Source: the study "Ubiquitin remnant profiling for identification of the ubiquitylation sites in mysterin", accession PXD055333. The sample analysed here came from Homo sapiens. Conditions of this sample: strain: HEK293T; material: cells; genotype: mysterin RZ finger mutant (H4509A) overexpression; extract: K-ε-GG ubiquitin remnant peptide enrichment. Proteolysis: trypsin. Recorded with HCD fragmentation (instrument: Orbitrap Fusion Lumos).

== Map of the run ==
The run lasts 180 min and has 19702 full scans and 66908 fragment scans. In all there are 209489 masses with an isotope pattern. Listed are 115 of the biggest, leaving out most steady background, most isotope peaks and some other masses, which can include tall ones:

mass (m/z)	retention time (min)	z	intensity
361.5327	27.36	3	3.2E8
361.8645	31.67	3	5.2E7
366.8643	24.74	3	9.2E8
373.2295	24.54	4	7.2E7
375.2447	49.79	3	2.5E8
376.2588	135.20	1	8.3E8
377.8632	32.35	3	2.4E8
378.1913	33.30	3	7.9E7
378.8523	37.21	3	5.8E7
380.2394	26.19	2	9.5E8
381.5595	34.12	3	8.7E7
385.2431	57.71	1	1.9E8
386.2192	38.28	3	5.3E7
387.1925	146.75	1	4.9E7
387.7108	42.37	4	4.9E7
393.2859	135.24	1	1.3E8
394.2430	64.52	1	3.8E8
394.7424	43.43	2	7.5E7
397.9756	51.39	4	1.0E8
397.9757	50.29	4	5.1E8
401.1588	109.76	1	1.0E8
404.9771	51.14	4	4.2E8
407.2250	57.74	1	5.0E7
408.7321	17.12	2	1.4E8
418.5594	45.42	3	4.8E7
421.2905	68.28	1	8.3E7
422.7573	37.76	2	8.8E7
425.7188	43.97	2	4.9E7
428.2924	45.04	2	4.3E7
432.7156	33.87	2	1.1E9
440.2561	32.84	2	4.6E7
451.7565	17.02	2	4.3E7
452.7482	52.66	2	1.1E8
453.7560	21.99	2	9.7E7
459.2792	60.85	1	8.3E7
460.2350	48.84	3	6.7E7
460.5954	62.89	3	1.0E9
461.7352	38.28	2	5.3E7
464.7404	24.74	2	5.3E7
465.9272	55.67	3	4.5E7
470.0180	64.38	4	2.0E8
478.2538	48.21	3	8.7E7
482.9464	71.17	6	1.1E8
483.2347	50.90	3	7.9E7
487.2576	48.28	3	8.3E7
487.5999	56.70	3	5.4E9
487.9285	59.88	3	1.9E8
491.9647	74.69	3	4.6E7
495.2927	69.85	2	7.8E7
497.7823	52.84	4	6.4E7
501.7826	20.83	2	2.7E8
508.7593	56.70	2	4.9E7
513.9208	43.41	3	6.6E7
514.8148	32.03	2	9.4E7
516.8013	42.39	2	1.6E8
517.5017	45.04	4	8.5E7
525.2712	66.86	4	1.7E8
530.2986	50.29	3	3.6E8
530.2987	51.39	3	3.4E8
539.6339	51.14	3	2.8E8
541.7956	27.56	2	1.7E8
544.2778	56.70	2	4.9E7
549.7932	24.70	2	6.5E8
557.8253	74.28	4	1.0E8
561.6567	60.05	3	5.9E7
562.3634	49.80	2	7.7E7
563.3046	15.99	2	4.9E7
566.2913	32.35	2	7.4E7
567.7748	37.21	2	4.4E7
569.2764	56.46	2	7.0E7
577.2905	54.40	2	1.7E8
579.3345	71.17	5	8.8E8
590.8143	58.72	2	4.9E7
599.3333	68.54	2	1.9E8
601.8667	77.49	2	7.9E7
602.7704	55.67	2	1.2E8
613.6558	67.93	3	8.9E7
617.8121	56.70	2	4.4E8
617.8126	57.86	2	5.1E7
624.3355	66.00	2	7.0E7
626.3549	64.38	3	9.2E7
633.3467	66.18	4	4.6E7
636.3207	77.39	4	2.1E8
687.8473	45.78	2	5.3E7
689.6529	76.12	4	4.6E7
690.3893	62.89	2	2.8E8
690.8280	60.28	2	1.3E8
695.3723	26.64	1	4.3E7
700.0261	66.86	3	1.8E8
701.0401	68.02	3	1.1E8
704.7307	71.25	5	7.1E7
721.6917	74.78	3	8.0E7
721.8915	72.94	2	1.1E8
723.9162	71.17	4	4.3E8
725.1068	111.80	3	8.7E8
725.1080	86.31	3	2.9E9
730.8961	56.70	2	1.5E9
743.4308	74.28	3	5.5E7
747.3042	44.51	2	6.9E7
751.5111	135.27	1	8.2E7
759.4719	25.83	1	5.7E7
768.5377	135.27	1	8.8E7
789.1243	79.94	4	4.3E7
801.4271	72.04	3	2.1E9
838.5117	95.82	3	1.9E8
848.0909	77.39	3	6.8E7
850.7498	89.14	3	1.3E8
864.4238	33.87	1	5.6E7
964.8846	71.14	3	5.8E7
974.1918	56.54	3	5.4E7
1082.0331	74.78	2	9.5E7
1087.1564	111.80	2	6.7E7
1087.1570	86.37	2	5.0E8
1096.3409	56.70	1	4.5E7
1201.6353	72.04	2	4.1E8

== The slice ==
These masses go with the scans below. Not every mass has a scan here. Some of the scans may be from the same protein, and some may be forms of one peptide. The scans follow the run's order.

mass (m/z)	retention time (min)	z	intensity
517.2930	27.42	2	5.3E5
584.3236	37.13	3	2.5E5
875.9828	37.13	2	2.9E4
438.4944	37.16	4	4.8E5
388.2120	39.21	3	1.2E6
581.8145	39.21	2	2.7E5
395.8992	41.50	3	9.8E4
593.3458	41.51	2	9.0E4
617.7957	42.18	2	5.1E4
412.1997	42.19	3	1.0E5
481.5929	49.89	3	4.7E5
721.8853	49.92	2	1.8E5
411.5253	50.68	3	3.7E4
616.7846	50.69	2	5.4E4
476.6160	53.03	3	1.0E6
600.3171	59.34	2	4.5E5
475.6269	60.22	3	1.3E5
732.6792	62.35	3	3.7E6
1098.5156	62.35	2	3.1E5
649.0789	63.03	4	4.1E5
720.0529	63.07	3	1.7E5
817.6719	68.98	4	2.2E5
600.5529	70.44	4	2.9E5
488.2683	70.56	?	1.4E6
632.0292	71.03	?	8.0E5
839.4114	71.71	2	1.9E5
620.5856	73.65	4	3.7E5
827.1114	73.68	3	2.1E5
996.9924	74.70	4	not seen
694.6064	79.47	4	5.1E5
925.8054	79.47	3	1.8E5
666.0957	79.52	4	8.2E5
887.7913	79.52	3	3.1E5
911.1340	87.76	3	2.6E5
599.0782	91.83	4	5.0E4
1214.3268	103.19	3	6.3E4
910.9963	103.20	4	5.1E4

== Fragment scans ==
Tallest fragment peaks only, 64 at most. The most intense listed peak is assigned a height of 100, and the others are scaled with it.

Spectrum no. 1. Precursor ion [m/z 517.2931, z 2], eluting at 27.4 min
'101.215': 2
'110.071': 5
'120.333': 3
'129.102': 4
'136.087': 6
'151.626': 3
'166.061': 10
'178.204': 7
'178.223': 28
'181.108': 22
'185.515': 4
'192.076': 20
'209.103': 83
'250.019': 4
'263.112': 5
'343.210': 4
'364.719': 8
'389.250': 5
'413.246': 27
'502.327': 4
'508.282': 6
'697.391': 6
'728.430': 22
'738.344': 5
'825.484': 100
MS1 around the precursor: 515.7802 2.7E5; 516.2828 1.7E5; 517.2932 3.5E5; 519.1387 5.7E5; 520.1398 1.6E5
Labelled peaks: 110.071 imm H, 129.102 y1-H2O, 181.108 a2, 209.103 b2, 364.719 y5^2, 389.250 y2, 413.246 y6^2, 508.282 precursor-H2O^2, 728.430 y5, 825.484 y6
Best hit: AHPPELK[+114.0429]K (0.90); AHPPELKK[+114.0429] (0.05)
Positional isomers that this scan does not fully resolve.
Source protein: Small nuclear ribonucleoprotein G (SNRPG, P62308) (or a close relative)

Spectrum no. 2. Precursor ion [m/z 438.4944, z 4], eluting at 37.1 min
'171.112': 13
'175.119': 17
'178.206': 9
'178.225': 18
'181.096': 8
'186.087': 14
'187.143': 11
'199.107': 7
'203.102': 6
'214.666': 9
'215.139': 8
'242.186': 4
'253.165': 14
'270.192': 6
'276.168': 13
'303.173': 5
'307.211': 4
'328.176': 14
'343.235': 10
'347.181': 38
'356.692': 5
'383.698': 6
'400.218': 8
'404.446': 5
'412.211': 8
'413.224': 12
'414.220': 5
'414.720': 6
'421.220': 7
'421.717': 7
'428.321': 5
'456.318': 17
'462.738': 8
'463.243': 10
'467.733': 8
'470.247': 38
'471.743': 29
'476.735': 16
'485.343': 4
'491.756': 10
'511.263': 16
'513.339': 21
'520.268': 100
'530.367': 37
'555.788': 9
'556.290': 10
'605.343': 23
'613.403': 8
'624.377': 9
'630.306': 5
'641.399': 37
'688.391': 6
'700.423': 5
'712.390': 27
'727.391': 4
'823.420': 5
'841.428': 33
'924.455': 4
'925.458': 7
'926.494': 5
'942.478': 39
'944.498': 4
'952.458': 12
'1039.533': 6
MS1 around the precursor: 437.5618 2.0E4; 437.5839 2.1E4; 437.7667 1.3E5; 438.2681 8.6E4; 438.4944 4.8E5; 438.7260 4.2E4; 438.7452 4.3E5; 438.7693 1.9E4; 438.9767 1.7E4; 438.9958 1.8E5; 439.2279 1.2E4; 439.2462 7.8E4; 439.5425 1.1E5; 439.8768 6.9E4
Labelled peaks: 171.112 internal IG, 175.119 y1, 181.096 internal PT-H2O, 186.087 internal GQ, 187.143 internal IT-CO, 199.107 internal PT, 215.139 internal IT, 242.186 b2, 276.168 y2, 343.235 b3, 347.181 y8^3, 356.692 y5^2, 400.218 internal TIGQ, 412.211 y6-H2O^2, 413.224 y3, 421.220 y6^2, 421.717 y6^2 M+1, 428.321 a4, 456.318 b4, 462.738 y7-H2O^2, 470.247 y4, 471.743 y7^2, 485.343 a5, 511.263 y8-H2O^2, 513.339 b5, 520.268 y8^2, 555.788 y9^2, 556.290 y9^2 M+1, 613.403 a6, 624.377 b6-NH3, 641.399 b6, 712.390 y5, 823.420 y6-H2O, 841.428 y6, 925.458 y7-NH3, 942.478 y7, 1039.533 y8
Best hit: KITIGQAPTEK[+114.0429]GHTR (0.99)
Source protein: C-1-tetrahydrofolate synthase, cytoplasmic (MTHFD1, P11586)

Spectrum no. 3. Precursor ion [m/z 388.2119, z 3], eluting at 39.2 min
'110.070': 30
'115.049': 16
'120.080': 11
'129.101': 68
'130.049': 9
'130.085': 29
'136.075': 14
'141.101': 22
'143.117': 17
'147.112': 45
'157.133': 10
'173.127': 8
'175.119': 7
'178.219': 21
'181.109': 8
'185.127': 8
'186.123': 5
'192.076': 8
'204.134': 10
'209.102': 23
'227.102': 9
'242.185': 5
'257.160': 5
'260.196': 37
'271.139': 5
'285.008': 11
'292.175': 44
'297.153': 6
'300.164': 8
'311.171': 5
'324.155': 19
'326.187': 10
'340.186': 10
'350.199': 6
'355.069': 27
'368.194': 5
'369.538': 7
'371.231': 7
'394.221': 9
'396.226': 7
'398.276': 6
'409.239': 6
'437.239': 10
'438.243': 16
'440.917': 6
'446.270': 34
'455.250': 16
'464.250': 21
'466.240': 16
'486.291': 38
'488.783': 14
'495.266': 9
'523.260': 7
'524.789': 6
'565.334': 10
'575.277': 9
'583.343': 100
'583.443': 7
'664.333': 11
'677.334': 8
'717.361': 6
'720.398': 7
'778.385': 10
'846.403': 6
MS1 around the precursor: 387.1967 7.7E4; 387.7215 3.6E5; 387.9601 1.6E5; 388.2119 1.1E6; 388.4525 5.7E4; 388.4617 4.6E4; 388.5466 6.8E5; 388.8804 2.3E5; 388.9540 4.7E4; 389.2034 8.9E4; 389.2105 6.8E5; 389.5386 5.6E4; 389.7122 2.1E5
Labelled peaks: 110.070 imm H, 129.101 y1-H2O, 130.049 b1, 130.085 y1-NH3, 147.112 y1, 242.185 y2-H2O, 260.196 y2, 292.175 y5^2, 324.155 internal PPE, 340.186 internal PEL, 371.231 y3-H2O, 396.226 y7^2, 437.239 internal PPEL, 486.291 y4, 565.334 y5-H2O, 583.343 y5, 677.334 b5, 720.398 y6
Best hit: [+42.0106]-SK[+114.0429]AHPPELK (0.99)
Source protein: Small nuclear ribonucleoprotein G (SNRPG, P62308) (or a close relative)

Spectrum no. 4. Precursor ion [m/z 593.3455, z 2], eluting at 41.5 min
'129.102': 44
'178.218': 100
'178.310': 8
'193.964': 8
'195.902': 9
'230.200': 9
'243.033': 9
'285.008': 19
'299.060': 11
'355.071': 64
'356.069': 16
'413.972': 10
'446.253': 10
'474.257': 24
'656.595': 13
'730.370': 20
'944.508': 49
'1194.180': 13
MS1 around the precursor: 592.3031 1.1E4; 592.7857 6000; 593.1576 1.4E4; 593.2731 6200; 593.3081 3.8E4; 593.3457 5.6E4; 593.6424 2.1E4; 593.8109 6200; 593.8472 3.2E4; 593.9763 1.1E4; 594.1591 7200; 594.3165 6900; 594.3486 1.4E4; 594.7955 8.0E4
Labelled peaks: 129.102 y1-H2O, 474.257 y4, 730.370 y7, 944.508 y9
Best hit: KITIGQAPTEK (0.90)
Source protein: C-1-tetrahydrofolate synthase, cytoplasmic (MTHFD1, P11586)

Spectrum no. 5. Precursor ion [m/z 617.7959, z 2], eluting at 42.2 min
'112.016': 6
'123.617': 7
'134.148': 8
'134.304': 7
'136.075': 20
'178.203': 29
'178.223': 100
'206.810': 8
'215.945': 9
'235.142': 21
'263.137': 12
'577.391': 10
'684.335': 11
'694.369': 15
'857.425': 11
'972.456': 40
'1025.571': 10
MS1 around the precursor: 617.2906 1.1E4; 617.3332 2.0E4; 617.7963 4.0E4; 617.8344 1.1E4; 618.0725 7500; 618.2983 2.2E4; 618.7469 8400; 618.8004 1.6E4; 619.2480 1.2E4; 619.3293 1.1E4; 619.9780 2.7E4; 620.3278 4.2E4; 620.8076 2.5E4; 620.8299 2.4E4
Labelled peaks: 136.075 imm Y, 235.142 a2, 263.137 b2, 694.369 y5, 857.425 y6, 972.456 y7
Best hit: YVDYGGYK[+114.0429]R (0.90)
Source protein: A-kinase anchor protein 1, mitochondrial (AKAP1, Q92667)

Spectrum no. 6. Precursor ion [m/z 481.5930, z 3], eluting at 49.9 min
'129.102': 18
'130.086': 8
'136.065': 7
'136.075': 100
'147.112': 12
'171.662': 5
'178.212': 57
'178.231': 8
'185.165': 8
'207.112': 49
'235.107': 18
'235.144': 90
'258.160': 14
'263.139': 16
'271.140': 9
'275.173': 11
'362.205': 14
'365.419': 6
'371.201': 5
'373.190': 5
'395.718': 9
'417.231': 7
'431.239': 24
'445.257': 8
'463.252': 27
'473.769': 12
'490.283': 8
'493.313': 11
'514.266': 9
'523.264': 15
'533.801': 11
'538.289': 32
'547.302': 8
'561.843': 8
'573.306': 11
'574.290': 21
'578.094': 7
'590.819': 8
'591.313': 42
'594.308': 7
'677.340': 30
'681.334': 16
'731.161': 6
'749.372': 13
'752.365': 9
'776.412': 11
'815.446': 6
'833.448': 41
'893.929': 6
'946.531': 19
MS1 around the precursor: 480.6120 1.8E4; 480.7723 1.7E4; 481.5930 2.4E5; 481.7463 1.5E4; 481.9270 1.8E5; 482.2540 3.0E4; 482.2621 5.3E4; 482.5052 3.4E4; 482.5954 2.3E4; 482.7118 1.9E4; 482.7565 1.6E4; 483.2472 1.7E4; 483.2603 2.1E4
Labelled peaks: 129.102 y1-H2O, 130.086 y1-NH3, 136.075 imm Y, 147.112 y1, 207.112 internal SF-CO, 235.107 internal SF, 235.144 a2, 263.139 b2, 275.173 y3, 362.205 y4, 371.201 internal K[+114.0429]Q, 417.231 y7^2, 463.252 y5, 473.769 y8^2, 547.302 y9^2, 573.306 y6-H2O, 574.290 y6-NH3, 590.819 y10^2, 591.313 y6, 815.446 y7-H2O, 833.448 y7, 946.531 y8
Best hit: YVSFLK[+114.0429]QTSGAK (0.99)
Source protein: A-kinase anchor protein 1, mitochondrial (AKAP1, Q92667)

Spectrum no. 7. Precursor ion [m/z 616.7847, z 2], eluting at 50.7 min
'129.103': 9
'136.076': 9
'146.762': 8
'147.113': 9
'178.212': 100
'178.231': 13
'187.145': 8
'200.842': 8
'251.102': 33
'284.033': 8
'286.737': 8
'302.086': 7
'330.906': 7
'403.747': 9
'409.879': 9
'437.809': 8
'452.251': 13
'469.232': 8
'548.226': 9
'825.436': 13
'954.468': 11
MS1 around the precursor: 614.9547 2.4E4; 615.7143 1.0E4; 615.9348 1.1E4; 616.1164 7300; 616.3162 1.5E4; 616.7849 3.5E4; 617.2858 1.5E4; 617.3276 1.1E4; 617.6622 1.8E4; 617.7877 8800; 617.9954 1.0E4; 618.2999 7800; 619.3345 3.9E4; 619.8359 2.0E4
Labelled peaks: 129.103 y1-H2O, 136.076 imm Y, 147.113 y1, 251.102 a2, 452.251 y4, 469.232 y7-NH3^2, 825.436 y6, 954.468 y7
Best hit: DYEK[+114.0429]MFGTK (0.99)
Source protein: PDZ and LIM domain protein 7 (PDLIM7, Q9NR12)

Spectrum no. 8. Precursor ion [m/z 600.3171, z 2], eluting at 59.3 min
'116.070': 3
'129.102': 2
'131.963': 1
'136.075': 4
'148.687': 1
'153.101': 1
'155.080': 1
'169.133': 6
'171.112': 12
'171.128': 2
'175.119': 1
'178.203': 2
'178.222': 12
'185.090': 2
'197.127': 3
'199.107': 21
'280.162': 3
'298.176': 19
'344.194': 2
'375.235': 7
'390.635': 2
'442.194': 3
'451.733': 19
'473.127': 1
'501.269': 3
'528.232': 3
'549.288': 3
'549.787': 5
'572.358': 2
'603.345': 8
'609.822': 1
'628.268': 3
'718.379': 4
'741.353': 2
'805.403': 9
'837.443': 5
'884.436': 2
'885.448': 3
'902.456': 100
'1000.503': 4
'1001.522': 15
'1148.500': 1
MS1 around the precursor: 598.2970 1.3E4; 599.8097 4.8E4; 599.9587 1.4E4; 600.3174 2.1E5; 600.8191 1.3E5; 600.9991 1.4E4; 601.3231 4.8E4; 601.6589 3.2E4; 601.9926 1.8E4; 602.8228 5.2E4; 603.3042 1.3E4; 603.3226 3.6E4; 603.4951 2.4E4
Labelled peaks: 169.133 internal PV-CO, 171.112 a2, 175.119 y1, 185.090 internal PS, 197.127 internal PV, 199.107 b2, 280.162 b3-H2O, 298.176 b3, 375.235 y3, 451.733 y8^2, 501.269 y9^2, 528.232 internal PSDID, 549.787 y10^2, 603.345 y5, 718.379 y6, 805.403 y7, 884.436 y8-H2O, 902.456 y8, 1001.522 y9
Best hit: TPVPSDIDISR (0.99)
Source protein: C-1-tetrahydrofolate synthase, cytoplasmic (MTHFD1, P11586)

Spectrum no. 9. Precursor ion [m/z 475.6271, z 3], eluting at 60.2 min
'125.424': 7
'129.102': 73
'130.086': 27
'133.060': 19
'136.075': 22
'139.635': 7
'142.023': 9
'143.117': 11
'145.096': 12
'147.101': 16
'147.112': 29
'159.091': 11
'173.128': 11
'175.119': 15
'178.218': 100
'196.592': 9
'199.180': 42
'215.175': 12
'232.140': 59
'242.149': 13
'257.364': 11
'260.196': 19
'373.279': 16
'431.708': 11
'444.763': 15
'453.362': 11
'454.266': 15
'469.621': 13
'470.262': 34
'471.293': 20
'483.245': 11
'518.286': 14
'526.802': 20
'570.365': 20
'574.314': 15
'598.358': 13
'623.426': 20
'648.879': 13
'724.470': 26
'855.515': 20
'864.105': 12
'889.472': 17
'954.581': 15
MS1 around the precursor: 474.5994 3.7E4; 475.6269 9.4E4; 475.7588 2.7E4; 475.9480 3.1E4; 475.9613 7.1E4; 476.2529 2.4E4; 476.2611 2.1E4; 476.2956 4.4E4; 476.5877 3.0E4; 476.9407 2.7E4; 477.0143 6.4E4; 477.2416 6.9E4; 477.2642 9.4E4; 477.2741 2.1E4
Labelled peaks: 129.102 y1-H2O, 130.086 y1-NH3, 147.112 y1, 242.149 internal AGL, 260.196 y2, 373.279 y3, 454.266 b5-NH3, 469.621 precursor-H2O^3, 470.262 b9^2, 471.293 b5, 518.286 b10-NH3^2, 526.802 b10^2, 570.365 b6, 598.358 y11^2, 623.426 y5, 648.879 y12^2, 724.470 y6, 855.515 y7, 954.581 y8
Best hit: KTAGLVMTHLILK (0.99)
Source protein: Condensin complex subunit 1 (NCAPD2, Q15021)

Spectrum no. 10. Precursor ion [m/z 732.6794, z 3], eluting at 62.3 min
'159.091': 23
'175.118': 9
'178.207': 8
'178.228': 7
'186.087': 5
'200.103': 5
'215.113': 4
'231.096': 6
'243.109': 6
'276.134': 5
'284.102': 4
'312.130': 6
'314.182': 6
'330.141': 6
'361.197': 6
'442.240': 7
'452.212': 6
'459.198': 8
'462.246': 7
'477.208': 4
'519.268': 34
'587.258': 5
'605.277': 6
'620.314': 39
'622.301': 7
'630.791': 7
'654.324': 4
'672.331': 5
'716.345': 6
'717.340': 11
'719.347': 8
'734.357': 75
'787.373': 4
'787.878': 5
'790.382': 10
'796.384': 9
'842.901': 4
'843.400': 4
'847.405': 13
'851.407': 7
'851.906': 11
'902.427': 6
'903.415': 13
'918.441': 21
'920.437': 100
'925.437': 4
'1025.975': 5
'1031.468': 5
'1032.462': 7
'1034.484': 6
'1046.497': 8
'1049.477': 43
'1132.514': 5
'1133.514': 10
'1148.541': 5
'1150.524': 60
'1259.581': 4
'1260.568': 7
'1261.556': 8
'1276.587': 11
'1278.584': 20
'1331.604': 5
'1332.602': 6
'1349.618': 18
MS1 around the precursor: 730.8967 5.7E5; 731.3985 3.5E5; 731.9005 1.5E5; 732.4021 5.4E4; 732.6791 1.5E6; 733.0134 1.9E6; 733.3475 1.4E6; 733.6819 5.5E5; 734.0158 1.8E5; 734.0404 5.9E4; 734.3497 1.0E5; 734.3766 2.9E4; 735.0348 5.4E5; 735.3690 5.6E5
Labelled peaks: 159.091 imm W, 175.118 y1, 186.087 b3, 200.103 internal AQ, 215.113 a4, 231.096 internal TE, 243.109 b4, 276.134 internal FQ, 312.130 b5-H2O, 314.182 internal K[+114.0429]A, 330.141 b5, 361.197 y2, 442.240 internal QK[+114.0429]A, 452.212 y7-NH3^2, 459.198 b6-H2O, 462.246 y3, 477.208 b6, 519.268 y4, 587.258 b7-H2O, 620.314 y5, 630.791 y10-H2O^2, 716.345 y6-H2O, 734.357 y6, 787.373 y12-H2O^2, 787.878 y12-H2O^2 M+1, 796.384 y12^2, 847.405 b8, 851.407 y13-H2O^2, 851.906 y13-NH3^2, 902.427 y7-H2O, 903.415 y7-NH3, 918.441 b9, 920.437 y7, 925.437 y14-NH3^2, 1025.975 y17-NH3^2, 1031.468 y8-H2O, 1032.462 y8-NH3, 1034.484 y17^2, 1046.497 b10, 1049.477 y8, 1132.514 y9-H2O, 1150.524 y9, 1260.568 y10-H2O, 1261.556 y10-NH3, 1276.587 b12, 1278.584 y10, 1331.604 y11-H2O, 1332.602 y11-NH3, 1349.618 y11
Best hit: GAGGSFQK[+114.0429]AQTEWNTGTWR (0.99)
Source protein: Secretory carrier-associated membrane protein 4 (SCAMP4, Q969E2)

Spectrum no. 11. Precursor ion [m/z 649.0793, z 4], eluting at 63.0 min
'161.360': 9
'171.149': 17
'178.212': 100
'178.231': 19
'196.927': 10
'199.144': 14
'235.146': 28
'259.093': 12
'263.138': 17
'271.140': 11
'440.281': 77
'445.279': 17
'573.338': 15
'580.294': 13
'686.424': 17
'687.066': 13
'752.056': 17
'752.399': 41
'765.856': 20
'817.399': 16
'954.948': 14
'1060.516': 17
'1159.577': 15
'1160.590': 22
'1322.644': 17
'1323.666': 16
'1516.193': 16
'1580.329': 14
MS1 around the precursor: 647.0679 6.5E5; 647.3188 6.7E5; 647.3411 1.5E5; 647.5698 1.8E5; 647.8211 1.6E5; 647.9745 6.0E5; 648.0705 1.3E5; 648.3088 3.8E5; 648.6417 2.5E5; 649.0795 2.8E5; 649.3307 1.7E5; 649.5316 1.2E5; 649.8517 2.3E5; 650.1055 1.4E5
Labelled peaks: 235.146 a2, 263.138 b2, 445.279 y4, 573.338 y5, 580.294 b9^2, 686.424 y6, 1159.577 b9, 1322.644 b10
Best hit: YVMTK[+114.0429]HATIYPTEEELQAVQK (0.90)
Source protein: Zinc finger RNA-binding protein (ZFR, Q96KR1)

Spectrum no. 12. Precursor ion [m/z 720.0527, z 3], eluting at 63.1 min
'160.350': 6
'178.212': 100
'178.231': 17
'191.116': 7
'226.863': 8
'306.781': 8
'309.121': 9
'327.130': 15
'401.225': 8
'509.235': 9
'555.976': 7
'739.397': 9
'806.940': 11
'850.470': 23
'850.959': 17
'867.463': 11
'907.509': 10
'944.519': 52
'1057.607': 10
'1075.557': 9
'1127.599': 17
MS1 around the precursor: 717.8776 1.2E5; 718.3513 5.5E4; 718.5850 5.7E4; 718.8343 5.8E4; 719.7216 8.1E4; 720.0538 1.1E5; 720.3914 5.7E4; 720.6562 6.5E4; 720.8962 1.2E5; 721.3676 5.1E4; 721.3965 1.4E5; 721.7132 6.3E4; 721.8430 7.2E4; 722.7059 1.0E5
Labelled peaks: 327.130 b3-H2O, 806.940 y13^2, 850.470 y14^2, 944.519 y7, 1057.607 y8
Best hit: ESQISAEIELLPTNDK[+114.0429]KK via the M+1 peak (0.30); ESQISAEIELLPTNDKK[+114.0429]K via the M+1 peak (0.30)
Positional isomers that this scan does not fully resolve.
Source protein: AP-2 complex subunit mu (AP2M1, Q96CW1), if the peptide is right

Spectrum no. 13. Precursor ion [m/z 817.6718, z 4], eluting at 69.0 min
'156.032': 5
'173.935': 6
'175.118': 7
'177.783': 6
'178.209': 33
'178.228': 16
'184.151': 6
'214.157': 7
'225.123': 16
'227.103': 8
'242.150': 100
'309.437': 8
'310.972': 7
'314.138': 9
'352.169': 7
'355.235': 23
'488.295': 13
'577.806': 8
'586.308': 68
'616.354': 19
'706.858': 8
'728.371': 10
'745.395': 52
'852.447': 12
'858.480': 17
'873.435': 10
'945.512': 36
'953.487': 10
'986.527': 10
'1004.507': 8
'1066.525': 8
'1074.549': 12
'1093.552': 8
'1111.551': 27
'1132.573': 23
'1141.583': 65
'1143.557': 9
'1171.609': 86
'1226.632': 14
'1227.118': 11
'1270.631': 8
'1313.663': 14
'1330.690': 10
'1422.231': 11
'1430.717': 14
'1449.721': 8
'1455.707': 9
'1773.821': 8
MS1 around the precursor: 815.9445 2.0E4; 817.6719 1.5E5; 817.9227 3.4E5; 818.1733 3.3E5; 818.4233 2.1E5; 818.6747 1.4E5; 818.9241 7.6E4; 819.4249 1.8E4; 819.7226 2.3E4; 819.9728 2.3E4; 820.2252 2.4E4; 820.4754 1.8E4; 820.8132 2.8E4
Labelled peaks: 175.118 y1, 214.157 a2, 225.123 b2-NH3, 227.103 internal PE, 242.150 b2, 314.138 internal PES, 355.235 b3, 488.295 y3, 586.308 y9^2, 616.354 y4, 706.858 y12-H2O^2, 728.371 y5-NH3, 745.395 y5, 858.480 y6, 873.435 b9, 945.512 y7, 986.527 b10, 1074.549 y8, 1132.573 y19-H2O^2, 1141.583 y19^2, 1171.609 y9, 1226.632 y21^2, 1313.663 y23^2, 1430.717 y12
Best hit: IQIASESSGIPERPC[+57.0215]VLTGTPESIEQAK[+114.0429]R (0.99)
Source protein: Far upstream element-binding protein 3 (FUBP3, Q96I24)

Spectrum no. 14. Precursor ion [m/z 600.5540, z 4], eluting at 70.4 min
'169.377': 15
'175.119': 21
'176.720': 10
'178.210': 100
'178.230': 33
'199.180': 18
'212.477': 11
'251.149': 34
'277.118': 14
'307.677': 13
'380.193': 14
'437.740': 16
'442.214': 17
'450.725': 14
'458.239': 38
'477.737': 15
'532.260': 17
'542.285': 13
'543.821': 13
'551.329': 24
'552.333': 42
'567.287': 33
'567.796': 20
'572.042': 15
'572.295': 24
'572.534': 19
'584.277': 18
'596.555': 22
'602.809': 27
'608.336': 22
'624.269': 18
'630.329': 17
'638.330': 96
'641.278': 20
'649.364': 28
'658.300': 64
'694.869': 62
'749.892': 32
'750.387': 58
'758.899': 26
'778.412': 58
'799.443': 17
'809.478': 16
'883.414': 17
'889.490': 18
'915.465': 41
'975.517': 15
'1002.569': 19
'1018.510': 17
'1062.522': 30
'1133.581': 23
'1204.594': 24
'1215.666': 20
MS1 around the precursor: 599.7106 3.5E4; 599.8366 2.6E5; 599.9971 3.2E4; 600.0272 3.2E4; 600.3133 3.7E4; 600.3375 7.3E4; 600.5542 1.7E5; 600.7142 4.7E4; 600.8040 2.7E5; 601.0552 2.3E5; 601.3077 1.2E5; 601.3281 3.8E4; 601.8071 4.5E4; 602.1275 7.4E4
Labelled peaks: 175.119 y1, 251.149 b2, 277.118 internal EF, 380.193 b3, 442.214 b6^2, 458.239 y7^2, 567.287 y9^2, 584.277 b14^3, 602.809 y10^2, 638.330 y11^2, 641.278 b5, 649.364 y5, 694.869 y12^2, 749.892 y13-H2O^2, 750.387 y13-NH3^2, 758.899 y13^2, 778.412 y6, 883.414 b6, 915.465 y7, 1062.522 y8, 1133.581 y9, 1204.594 y10
Best hit: HLEC[+57.0215]TK[+114.0429]QLAAAFHEEFVVR (0.99)
Source protein: RNA-binding protein FXR1 (FXR1, P51114)

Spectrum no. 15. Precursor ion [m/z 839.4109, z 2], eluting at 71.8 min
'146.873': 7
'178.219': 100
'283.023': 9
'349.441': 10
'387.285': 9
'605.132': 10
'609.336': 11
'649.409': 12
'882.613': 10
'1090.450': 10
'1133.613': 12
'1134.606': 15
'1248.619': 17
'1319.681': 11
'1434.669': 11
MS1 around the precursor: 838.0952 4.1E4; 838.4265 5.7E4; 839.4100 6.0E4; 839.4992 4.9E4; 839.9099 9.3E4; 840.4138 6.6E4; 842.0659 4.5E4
Labelled peaks: 649.409 y4, 1133.613 y8, 1248.619 y9, 1319.681 y10, 1434.669 y11
Best hit: SGVDADSSYFK[+114.0429]IFK (0.85); SGVDADSSYFKIFK[+114.0429] (0.05)
Positional isomers that this scan does not fully resolve.
Source protein: Dehydrogenase/reductase SDR family member 7 (DHRS7, Q9Y394)

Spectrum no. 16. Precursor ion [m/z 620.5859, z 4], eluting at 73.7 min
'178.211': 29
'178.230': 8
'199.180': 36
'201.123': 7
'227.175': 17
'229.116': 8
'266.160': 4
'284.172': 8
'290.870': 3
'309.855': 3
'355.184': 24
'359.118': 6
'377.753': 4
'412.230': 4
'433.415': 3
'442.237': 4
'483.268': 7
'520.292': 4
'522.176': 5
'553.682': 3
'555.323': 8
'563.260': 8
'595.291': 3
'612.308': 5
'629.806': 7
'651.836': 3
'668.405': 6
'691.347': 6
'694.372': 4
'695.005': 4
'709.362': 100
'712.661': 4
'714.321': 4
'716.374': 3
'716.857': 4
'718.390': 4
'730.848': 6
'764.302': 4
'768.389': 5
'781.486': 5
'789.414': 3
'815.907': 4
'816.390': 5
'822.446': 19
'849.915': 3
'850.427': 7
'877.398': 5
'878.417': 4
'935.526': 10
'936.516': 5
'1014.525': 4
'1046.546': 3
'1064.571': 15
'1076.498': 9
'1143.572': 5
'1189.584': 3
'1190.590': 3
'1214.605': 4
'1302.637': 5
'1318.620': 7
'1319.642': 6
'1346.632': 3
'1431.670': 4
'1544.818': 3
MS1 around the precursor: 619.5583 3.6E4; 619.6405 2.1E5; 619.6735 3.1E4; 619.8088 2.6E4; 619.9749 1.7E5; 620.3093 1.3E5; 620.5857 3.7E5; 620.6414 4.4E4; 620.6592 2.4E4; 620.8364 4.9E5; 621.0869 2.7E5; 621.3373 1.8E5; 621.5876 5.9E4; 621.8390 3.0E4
Labelled peaks: 199.180 a2, 201.123 internal DI-CO, 227.175 b2, 229.116 internal DI, 266.160 y2-H2O, 284.172 y2, 355.184 y6^2, 359.118 internal GADD, 412.230 y3, 442.237 internal AQK[+114.0429], 483.268 y4, 555.323 internal IAQK[+114.0429], 612.308 y5, 651.836 b11^2, 668.405 b5, 691.347 y6-H2O, 709.362 y6, 768.389 y14^2, 781.486 b6, 789.414 y20^3, 822.446 y7, 849.915 y15^2, 935.526 y8, 1064.571 y9
Best hit: IIAQK[+114.0429]IYGADDIELLPEAQHK (0.99)
Source protein: C-1-tetrahydrofolate synthase, cytoplasmic (MTHFD1, P11586)

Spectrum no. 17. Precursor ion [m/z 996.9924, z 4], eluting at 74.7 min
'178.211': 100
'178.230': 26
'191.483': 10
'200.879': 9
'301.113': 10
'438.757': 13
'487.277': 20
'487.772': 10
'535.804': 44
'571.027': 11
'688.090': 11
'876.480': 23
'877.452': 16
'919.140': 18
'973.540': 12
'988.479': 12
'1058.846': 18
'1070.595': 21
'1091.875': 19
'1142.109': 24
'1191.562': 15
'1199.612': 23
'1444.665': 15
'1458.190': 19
Labelled peaks: 301.113 b3, 438.757 y8^2, 487.277 y9^2, 535.804 y10^2, 876.480 y8, 973.540 y9, 1070.595 y10
Best hit: GENLEAVVC[+57.0215]EEPQVK[+114.0429]YSTLHTQSAEPPPPPEPARI via the M+1 peak (0.60)
Source protein: CD99 antigen-like protein 2 (CD99L2, Q8TCZ2), if the peptide is right

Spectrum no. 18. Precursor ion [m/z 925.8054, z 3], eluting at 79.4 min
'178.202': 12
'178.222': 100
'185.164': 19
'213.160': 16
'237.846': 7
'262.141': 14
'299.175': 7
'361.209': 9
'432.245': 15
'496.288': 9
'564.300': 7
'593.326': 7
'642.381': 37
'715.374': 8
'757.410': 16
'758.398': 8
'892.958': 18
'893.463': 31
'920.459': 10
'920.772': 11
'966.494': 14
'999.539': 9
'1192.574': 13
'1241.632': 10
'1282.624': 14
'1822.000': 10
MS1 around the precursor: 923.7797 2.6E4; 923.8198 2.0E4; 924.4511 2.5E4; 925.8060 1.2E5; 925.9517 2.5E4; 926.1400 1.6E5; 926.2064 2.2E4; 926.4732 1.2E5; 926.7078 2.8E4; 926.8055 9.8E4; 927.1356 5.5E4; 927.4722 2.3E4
Labelled peaks: 185.164 a2, 213.160 b2, 262.141 y2, 361.209 y3, 432.245 y4, 564.300 y9^2, 642.381 y6, 715.374 b5, 757.410 y7, 892.958 y15^2, 893.463 y15^2 M+1, 966.494 y16^2, 999.539 y8, 1241.632 y10
Best hit: VLMEK[+114.0429]EFPGFLENQK[+114.0429]DPLAVDK (0.90)
Source protein: Protein S100-A10 (S100A10, P60903)

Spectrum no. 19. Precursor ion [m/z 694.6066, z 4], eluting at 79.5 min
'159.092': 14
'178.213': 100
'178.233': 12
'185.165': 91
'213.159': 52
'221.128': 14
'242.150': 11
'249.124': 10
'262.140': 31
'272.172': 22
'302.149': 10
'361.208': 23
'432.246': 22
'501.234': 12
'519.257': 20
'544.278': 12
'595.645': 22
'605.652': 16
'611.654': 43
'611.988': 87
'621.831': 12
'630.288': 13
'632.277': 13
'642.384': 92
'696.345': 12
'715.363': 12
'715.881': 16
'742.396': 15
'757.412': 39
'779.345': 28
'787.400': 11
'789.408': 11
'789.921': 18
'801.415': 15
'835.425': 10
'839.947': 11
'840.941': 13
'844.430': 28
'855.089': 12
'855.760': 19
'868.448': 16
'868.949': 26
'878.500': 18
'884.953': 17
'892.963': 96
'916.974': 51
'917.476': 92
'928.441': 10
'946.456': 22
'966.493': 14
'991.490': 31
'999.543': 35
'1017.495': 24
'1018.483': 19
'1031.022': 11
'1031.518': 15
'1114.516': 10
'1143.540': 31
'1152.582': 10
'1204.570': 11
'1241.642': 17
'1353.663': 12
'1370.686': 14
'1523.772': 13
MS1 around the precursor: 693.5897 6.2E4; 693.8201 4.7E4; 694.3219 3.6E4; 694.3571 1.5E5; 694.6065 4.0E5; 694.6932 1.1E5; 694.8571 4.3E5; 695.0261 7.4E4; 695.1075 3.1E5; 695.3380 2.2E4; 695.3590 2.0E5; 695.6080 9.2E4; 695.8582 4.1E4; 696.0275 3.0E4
Same neutral mass as scan 18, at another charge and at about the same time. Recurring here: that scan's y3, y4, y6, y7, y8, y10, y15^2 and y16^2.
Labelled peaks: 185.165 a2, 213.159 b2, 262.140 y2, 302.149 internal FPG, 361.208 y3, 432.246 y4, 501.234 internal EK[+114.0429]E, 519.257 internal K[+114.0429]EF, 544.278 y13^3, 595.645 y15^3, 642.384 y6, 742.396 y12^2, 757.412 y7, 835.425 y14-H2O^2, 844.430 b6, 855.089 y20^3, 892.963 y15^2, 966.493 y16^2, 991.490 b7, 999.543 y8, 1031.022 y17^2, 1031.518 y17^2 M+1, 1241.642 y10, 1353.663 y11-NH3, 1370.686 y11
Best hit: VLMEK[+114.0429]EFPGFLENQK[+114.0429]DPLAVDK (0.90)
Source protein: Protein S100-A10 (S100A10, P60903)

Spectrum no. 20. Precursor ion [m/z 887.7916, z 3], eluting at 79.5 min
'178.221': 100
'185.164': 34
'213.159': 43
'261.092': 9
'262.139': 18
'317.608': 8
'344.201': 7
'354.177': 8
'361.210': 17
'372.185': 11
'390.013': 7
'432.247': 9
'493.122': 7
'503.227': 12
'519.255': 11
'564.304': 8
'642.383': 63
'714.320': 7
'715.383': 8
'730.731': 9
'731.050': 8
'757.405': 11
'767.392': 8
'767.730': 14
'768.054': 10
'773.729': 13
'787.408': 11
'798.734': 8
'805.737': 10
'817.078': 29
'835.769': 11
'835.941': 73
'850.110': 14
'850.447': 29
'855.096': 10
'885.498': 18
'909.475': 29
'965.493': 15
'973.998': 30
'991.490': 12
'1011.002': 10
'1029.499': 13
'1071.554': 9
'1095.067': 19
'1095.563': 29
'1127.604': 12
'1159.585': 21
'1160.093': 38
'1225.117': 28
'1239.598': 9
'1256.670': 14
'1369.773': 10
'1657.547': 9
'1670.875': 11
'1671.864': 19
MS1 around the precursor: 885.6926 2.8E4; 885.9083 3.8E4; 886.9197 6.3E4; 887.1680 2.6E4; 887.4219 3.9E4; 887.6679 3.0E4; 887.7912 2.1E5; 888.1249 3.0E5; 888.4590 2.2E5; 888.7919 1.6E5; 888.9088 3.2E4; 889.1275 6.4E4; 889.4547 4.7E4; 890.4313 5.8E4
Relative to scan 18, the neutral mass is about 114.04 Da lighter. Shared peaks include scan 18's b2, b5, y2, y3, y4, y6 and y7. Shifted by that mass, divided by the ion's charge: scan 18's y8 to 885.498, y10 to 1127.604, y15^2 to 835.941, y16^2 to 909.475.
Labelled peaks: 185.164 a2, 213.159 b2, 261.092 internal ME, 262.139 y2, 344.201 b3, 354.177 internal EK[+114.0429]-H2O, 361.210 y3, 372.185 internal EK[+114.0429], 432.247 y4, 503.227 internal MEK[+114.0429], 519.255 internal K[+114.0429]EF, 564.304 y10^2, 642.383 y6, 715.383 b5, 757.405 y7, 787.408 y14^2, 817.078 y20^3, 835.941 y15^2, 885.498 y8, 909.475 y16^2, 965.493 y17-NH3^2, 973.998 y17^2, 991.490 b7, 1095.067 y18^2, 1095.563 y18^2 M+1, 1127.604 y10, 1159.585 y19^2, 1160.093 y19^2 M+1, 1225.117 y20^2, 1670.875 y15
Best hit: VLMEK[+114.0429]EFPGFLENQKDPLAVDK (0.99)
Source protein: Protein S100-A10 (S100A10, P60903)

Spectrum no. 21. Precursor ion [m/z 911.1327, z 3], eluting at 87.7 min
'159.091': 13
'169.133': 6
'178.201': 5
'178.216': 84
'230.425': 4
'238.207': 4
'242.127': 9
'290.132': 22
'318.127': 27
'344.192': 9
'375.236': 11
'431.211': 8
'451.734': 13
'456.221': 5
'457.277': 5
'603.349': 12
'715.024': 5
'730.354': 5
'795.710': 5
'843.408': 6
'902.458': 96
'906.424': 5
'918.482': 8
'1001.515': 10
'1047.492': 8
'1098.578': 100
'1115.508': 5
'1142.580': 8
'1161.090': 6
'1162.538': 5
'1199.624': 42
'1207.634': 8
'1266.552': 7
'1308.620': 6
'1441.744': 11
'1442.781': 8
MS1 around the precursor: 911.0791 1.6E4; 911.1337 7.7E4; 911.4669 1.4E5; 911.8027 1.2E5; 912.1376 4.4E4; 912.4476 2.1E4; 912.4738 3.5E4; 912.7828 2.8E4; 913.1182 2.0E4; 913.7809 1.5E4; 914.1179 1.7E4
Relative to scan 8, this peptide measures about 1531.76 Da heavier. The peaks in common include that scan's y3, y5, y8, y8^2 and y9.
Labelled peaks: 159.091 imm W, 290.132 a2, 318.127 b2, 344.192 internal K[+114.0429]T, 375.236 y3, 431.211 b3, 451.734 y8^2, 456.221 internal NNLN, 457.277 internal LK[+114.0429]T, 603.349 y5, 902.458 y8, 1001.515 y9, 1098.578 y10, 1142.580 y19-NH3^2, 1199.624 y11, 1207.634 y20^2
Best hit: WMIQYNNLNLK[+114.0429]TPVPSDIDISR (0.90)
Source protein: C-1-tetrahydrofolate synthase, cytoplasmic (MTHFD1, P11586)

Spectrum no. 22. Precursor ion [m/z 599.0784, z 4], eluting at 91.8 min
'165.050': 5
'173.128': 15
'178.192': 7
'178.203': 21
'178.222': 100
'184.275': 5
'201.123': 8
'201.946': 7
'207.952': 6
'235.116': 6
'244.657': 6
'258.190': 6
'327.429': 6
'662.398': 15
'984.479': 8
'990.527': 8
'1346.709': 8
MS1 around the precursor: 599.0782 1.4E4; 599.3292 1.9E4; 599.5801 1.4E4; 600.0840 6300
Labelled peaks: 173.128 a2, 201.123 b2, 662.398 y6, 1346.709 y11
Best hit: TVITEEFKVPDK[+114.0429]MVGFIIGR (0.45); TVITEEFK[+114.0429]VPDKMVGFIIGR (0.15)
Positional isomers that this scan does not fully resolve.
Source protein: Far upstream element-binding protein 3 (FUBP3, Q96I24), if the peptide is right

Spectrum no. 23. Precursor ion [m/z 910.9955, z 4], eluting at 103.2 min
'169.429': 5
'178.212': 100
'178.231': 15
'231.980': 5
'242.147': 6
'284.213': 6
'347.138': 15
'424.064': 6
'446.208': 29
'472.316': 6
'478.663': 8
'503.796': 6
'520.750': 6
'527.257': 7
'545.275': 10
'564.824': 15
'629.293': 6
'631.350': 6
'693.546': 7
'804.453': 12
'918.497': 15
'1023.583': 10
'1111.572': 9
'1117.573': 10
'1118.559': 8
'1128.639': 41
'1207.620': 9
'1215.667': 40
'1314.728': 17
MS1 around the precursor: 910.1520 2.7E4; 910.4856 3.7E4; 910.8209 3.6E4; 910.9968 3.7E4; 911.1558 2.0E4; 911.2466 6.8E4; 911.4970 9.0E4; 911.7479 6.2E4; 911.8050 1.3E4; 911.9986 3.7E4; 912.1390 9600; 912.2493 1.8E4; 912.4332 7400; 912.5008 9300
Labelled peaks: 242.147 internal QI, 347.138 b3, 446.208 b4, 472.316 y4, 527.257 b5-H2O, 545.275 b5, 564.824 y11^2, 804.453 y8, 918.497 y9, 1128.639 y11, 1215.667 y12, 1314.728 y13
Best hit: SMQVVPLDK[+114.0429]QITIIDSPSFIVSPLNSSSALALR (0.90)
Source protein: Guanine nucleotide-binding protein-like 3 (GNL3, Q9BVP2)

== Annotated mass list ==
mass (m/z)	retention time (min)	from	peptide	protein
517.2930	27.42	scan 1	AHPPELK[+114.0429]K (site uncertain)	SNRPG (or a close relative)
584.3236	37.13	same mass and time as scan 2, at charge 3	KITIGQAPTEK[+114.0429]GHTR	MTHFD1
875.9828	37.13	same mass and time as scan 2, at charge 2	KITIGQAPTEK[+114.0429]GHTR	MTHFD1
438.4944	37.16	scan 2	KITIGQAPTEK[+114.0429]GHTR	MTHFD1
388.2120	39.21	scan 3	[+42.0106]-SK[+114.0429]AHPPELK	SNRPG (or a close relative)
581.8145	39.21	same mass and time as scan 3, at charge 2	[+42.0106]-SK[+114.0429]AHPPELK	SNRPG (or a close relative)
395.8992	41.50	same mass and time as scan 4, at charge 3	KITIGQAPTEK	MTHFD1
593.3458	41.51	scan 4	KITIGQAPTEK	MTHFD1
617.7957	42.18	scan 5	YVDYGGYK[+114.0429]R	AKAP1
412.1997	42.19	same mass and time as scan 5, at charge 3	YVDYGGYK[+114.0429]R	AKAP1
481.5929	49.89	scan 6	YVSFLK[+114.0429]QTSGAK	AKAP1
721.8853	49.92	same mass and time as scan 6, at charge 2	YVSFLK[+114.0429]QTSGAK	AKAP1
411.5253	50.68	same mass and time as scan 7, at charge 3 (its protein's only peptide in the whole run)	DYEK[+114.0429]MFGTK	PDLIM7 (rests on one peptide)
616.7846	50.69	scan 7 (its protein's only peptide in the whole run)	DYEK[+114.0429]MFGTK	PDLIM7 (rests on one peptide)
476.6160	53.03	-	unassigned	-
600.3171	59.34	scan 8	TPVPSDIDISR	MTHFD1
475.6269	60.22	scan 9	KTAGLVMTHLILK	NCAPD2
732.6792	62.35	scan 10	GAGGSFQK[+114.0429]AQTEWNTGTWR	SCAMP4
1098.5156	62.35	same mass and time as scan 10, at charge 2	GAGGSFQK[+114.0429]AQTEWNTGTWR	SCAMP4
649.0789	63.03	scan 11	YVMTK[+114.0429]HATIYPTEEELQAVQK	ZFR
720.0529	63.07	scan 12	ESQISAEIELLPTNDK[+114.0429]KK via the M+1 peak (only a guess)	AP2M1, if the peptide is right
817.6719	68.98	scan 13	IQIASESSGIPERPC[+57.0215]VLTGTPESIEQAK[+114.0429]R	FUBP3
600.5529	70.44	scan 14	HLEC[+57.0215]TK[+114.0429]QLAAAFHEEFVVR	FXR1
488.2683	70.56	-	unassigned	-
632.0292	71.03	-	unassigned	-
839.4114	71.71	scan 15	SGVDADSSYFK[+114.0429]IFK (site uncertain)	DHRS7
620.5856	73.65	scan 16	IIAQK[+114.0429]IYGADDIELLPEAQHK	MTHFD1
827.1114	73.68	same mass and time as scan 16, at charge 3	IIAQK[+114.0429]IYGADDIELLPEAQHK	MTHFD1
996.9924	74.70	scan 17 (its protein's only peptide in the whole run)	GENLEAVVC[+57.0215]EEPQVK[+114.0429]YSTLHTQSAEPPPPPEPARI via the M+1 peak (uncertain)	CD99L2, if the peptide is right (rests on one peptide)
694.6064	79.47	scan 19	VLMEK[+114.0429]EFPGFLENQK[+114.0429]DPLAVDK	S100A10
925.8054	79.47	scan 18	VLMEK[+114.0429]EFPGFLENQK[+114.0429]DPLAVDK	S100A10
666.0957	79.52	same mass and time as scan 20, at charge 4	VLMEK[+114.0429]EFPGFLENQKDPLAVDK	S100A10
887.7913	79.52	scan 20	VLMEK[+114.0429]EFPGFLENQKDPLAVDK	S100A10
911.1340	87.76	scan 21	WMIQYNNLNLK[+114.0429]TPVPSDIDISR	MTHFD1
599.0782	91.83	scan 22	TVITEEFKVPDK[+114.0429]MVGFIIGR (only a guess)	FUBP3, if the peptide is right
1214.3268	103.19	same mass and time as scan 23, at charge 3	SMQVVPLDK[+114.0429]QITIIDSPSFIVSPLNSSSALALR	GNL3
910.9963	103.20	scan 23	SMQVVPLDK[+114.0429]QITIIDSPSFIVSPLNSSSALALR	GNL3

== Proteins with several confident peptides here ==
- Scans 1 and 3: 2 peptides of Small nuclear ribonucleoprotein G (SNRPG, P62308). These scans cover residues 2-11 of its 76 residues. Each could also come from a close relative.
- Scans 2, 4, 8, 16 and 21: 5 peptides of C-1-tetrahydrofolate synthase, cytoplasmic (MTHFD1, P11586). These scans cover residues 303-324, 543-557 and 828-848 of its 935 residues.
- Scans 5 and 6: 2 peptides of A-kinase anchor protein 1, mitochondrial (AKAP1, Q92667). These scans cover residues 629-640 and 793-801 of its 903 residues.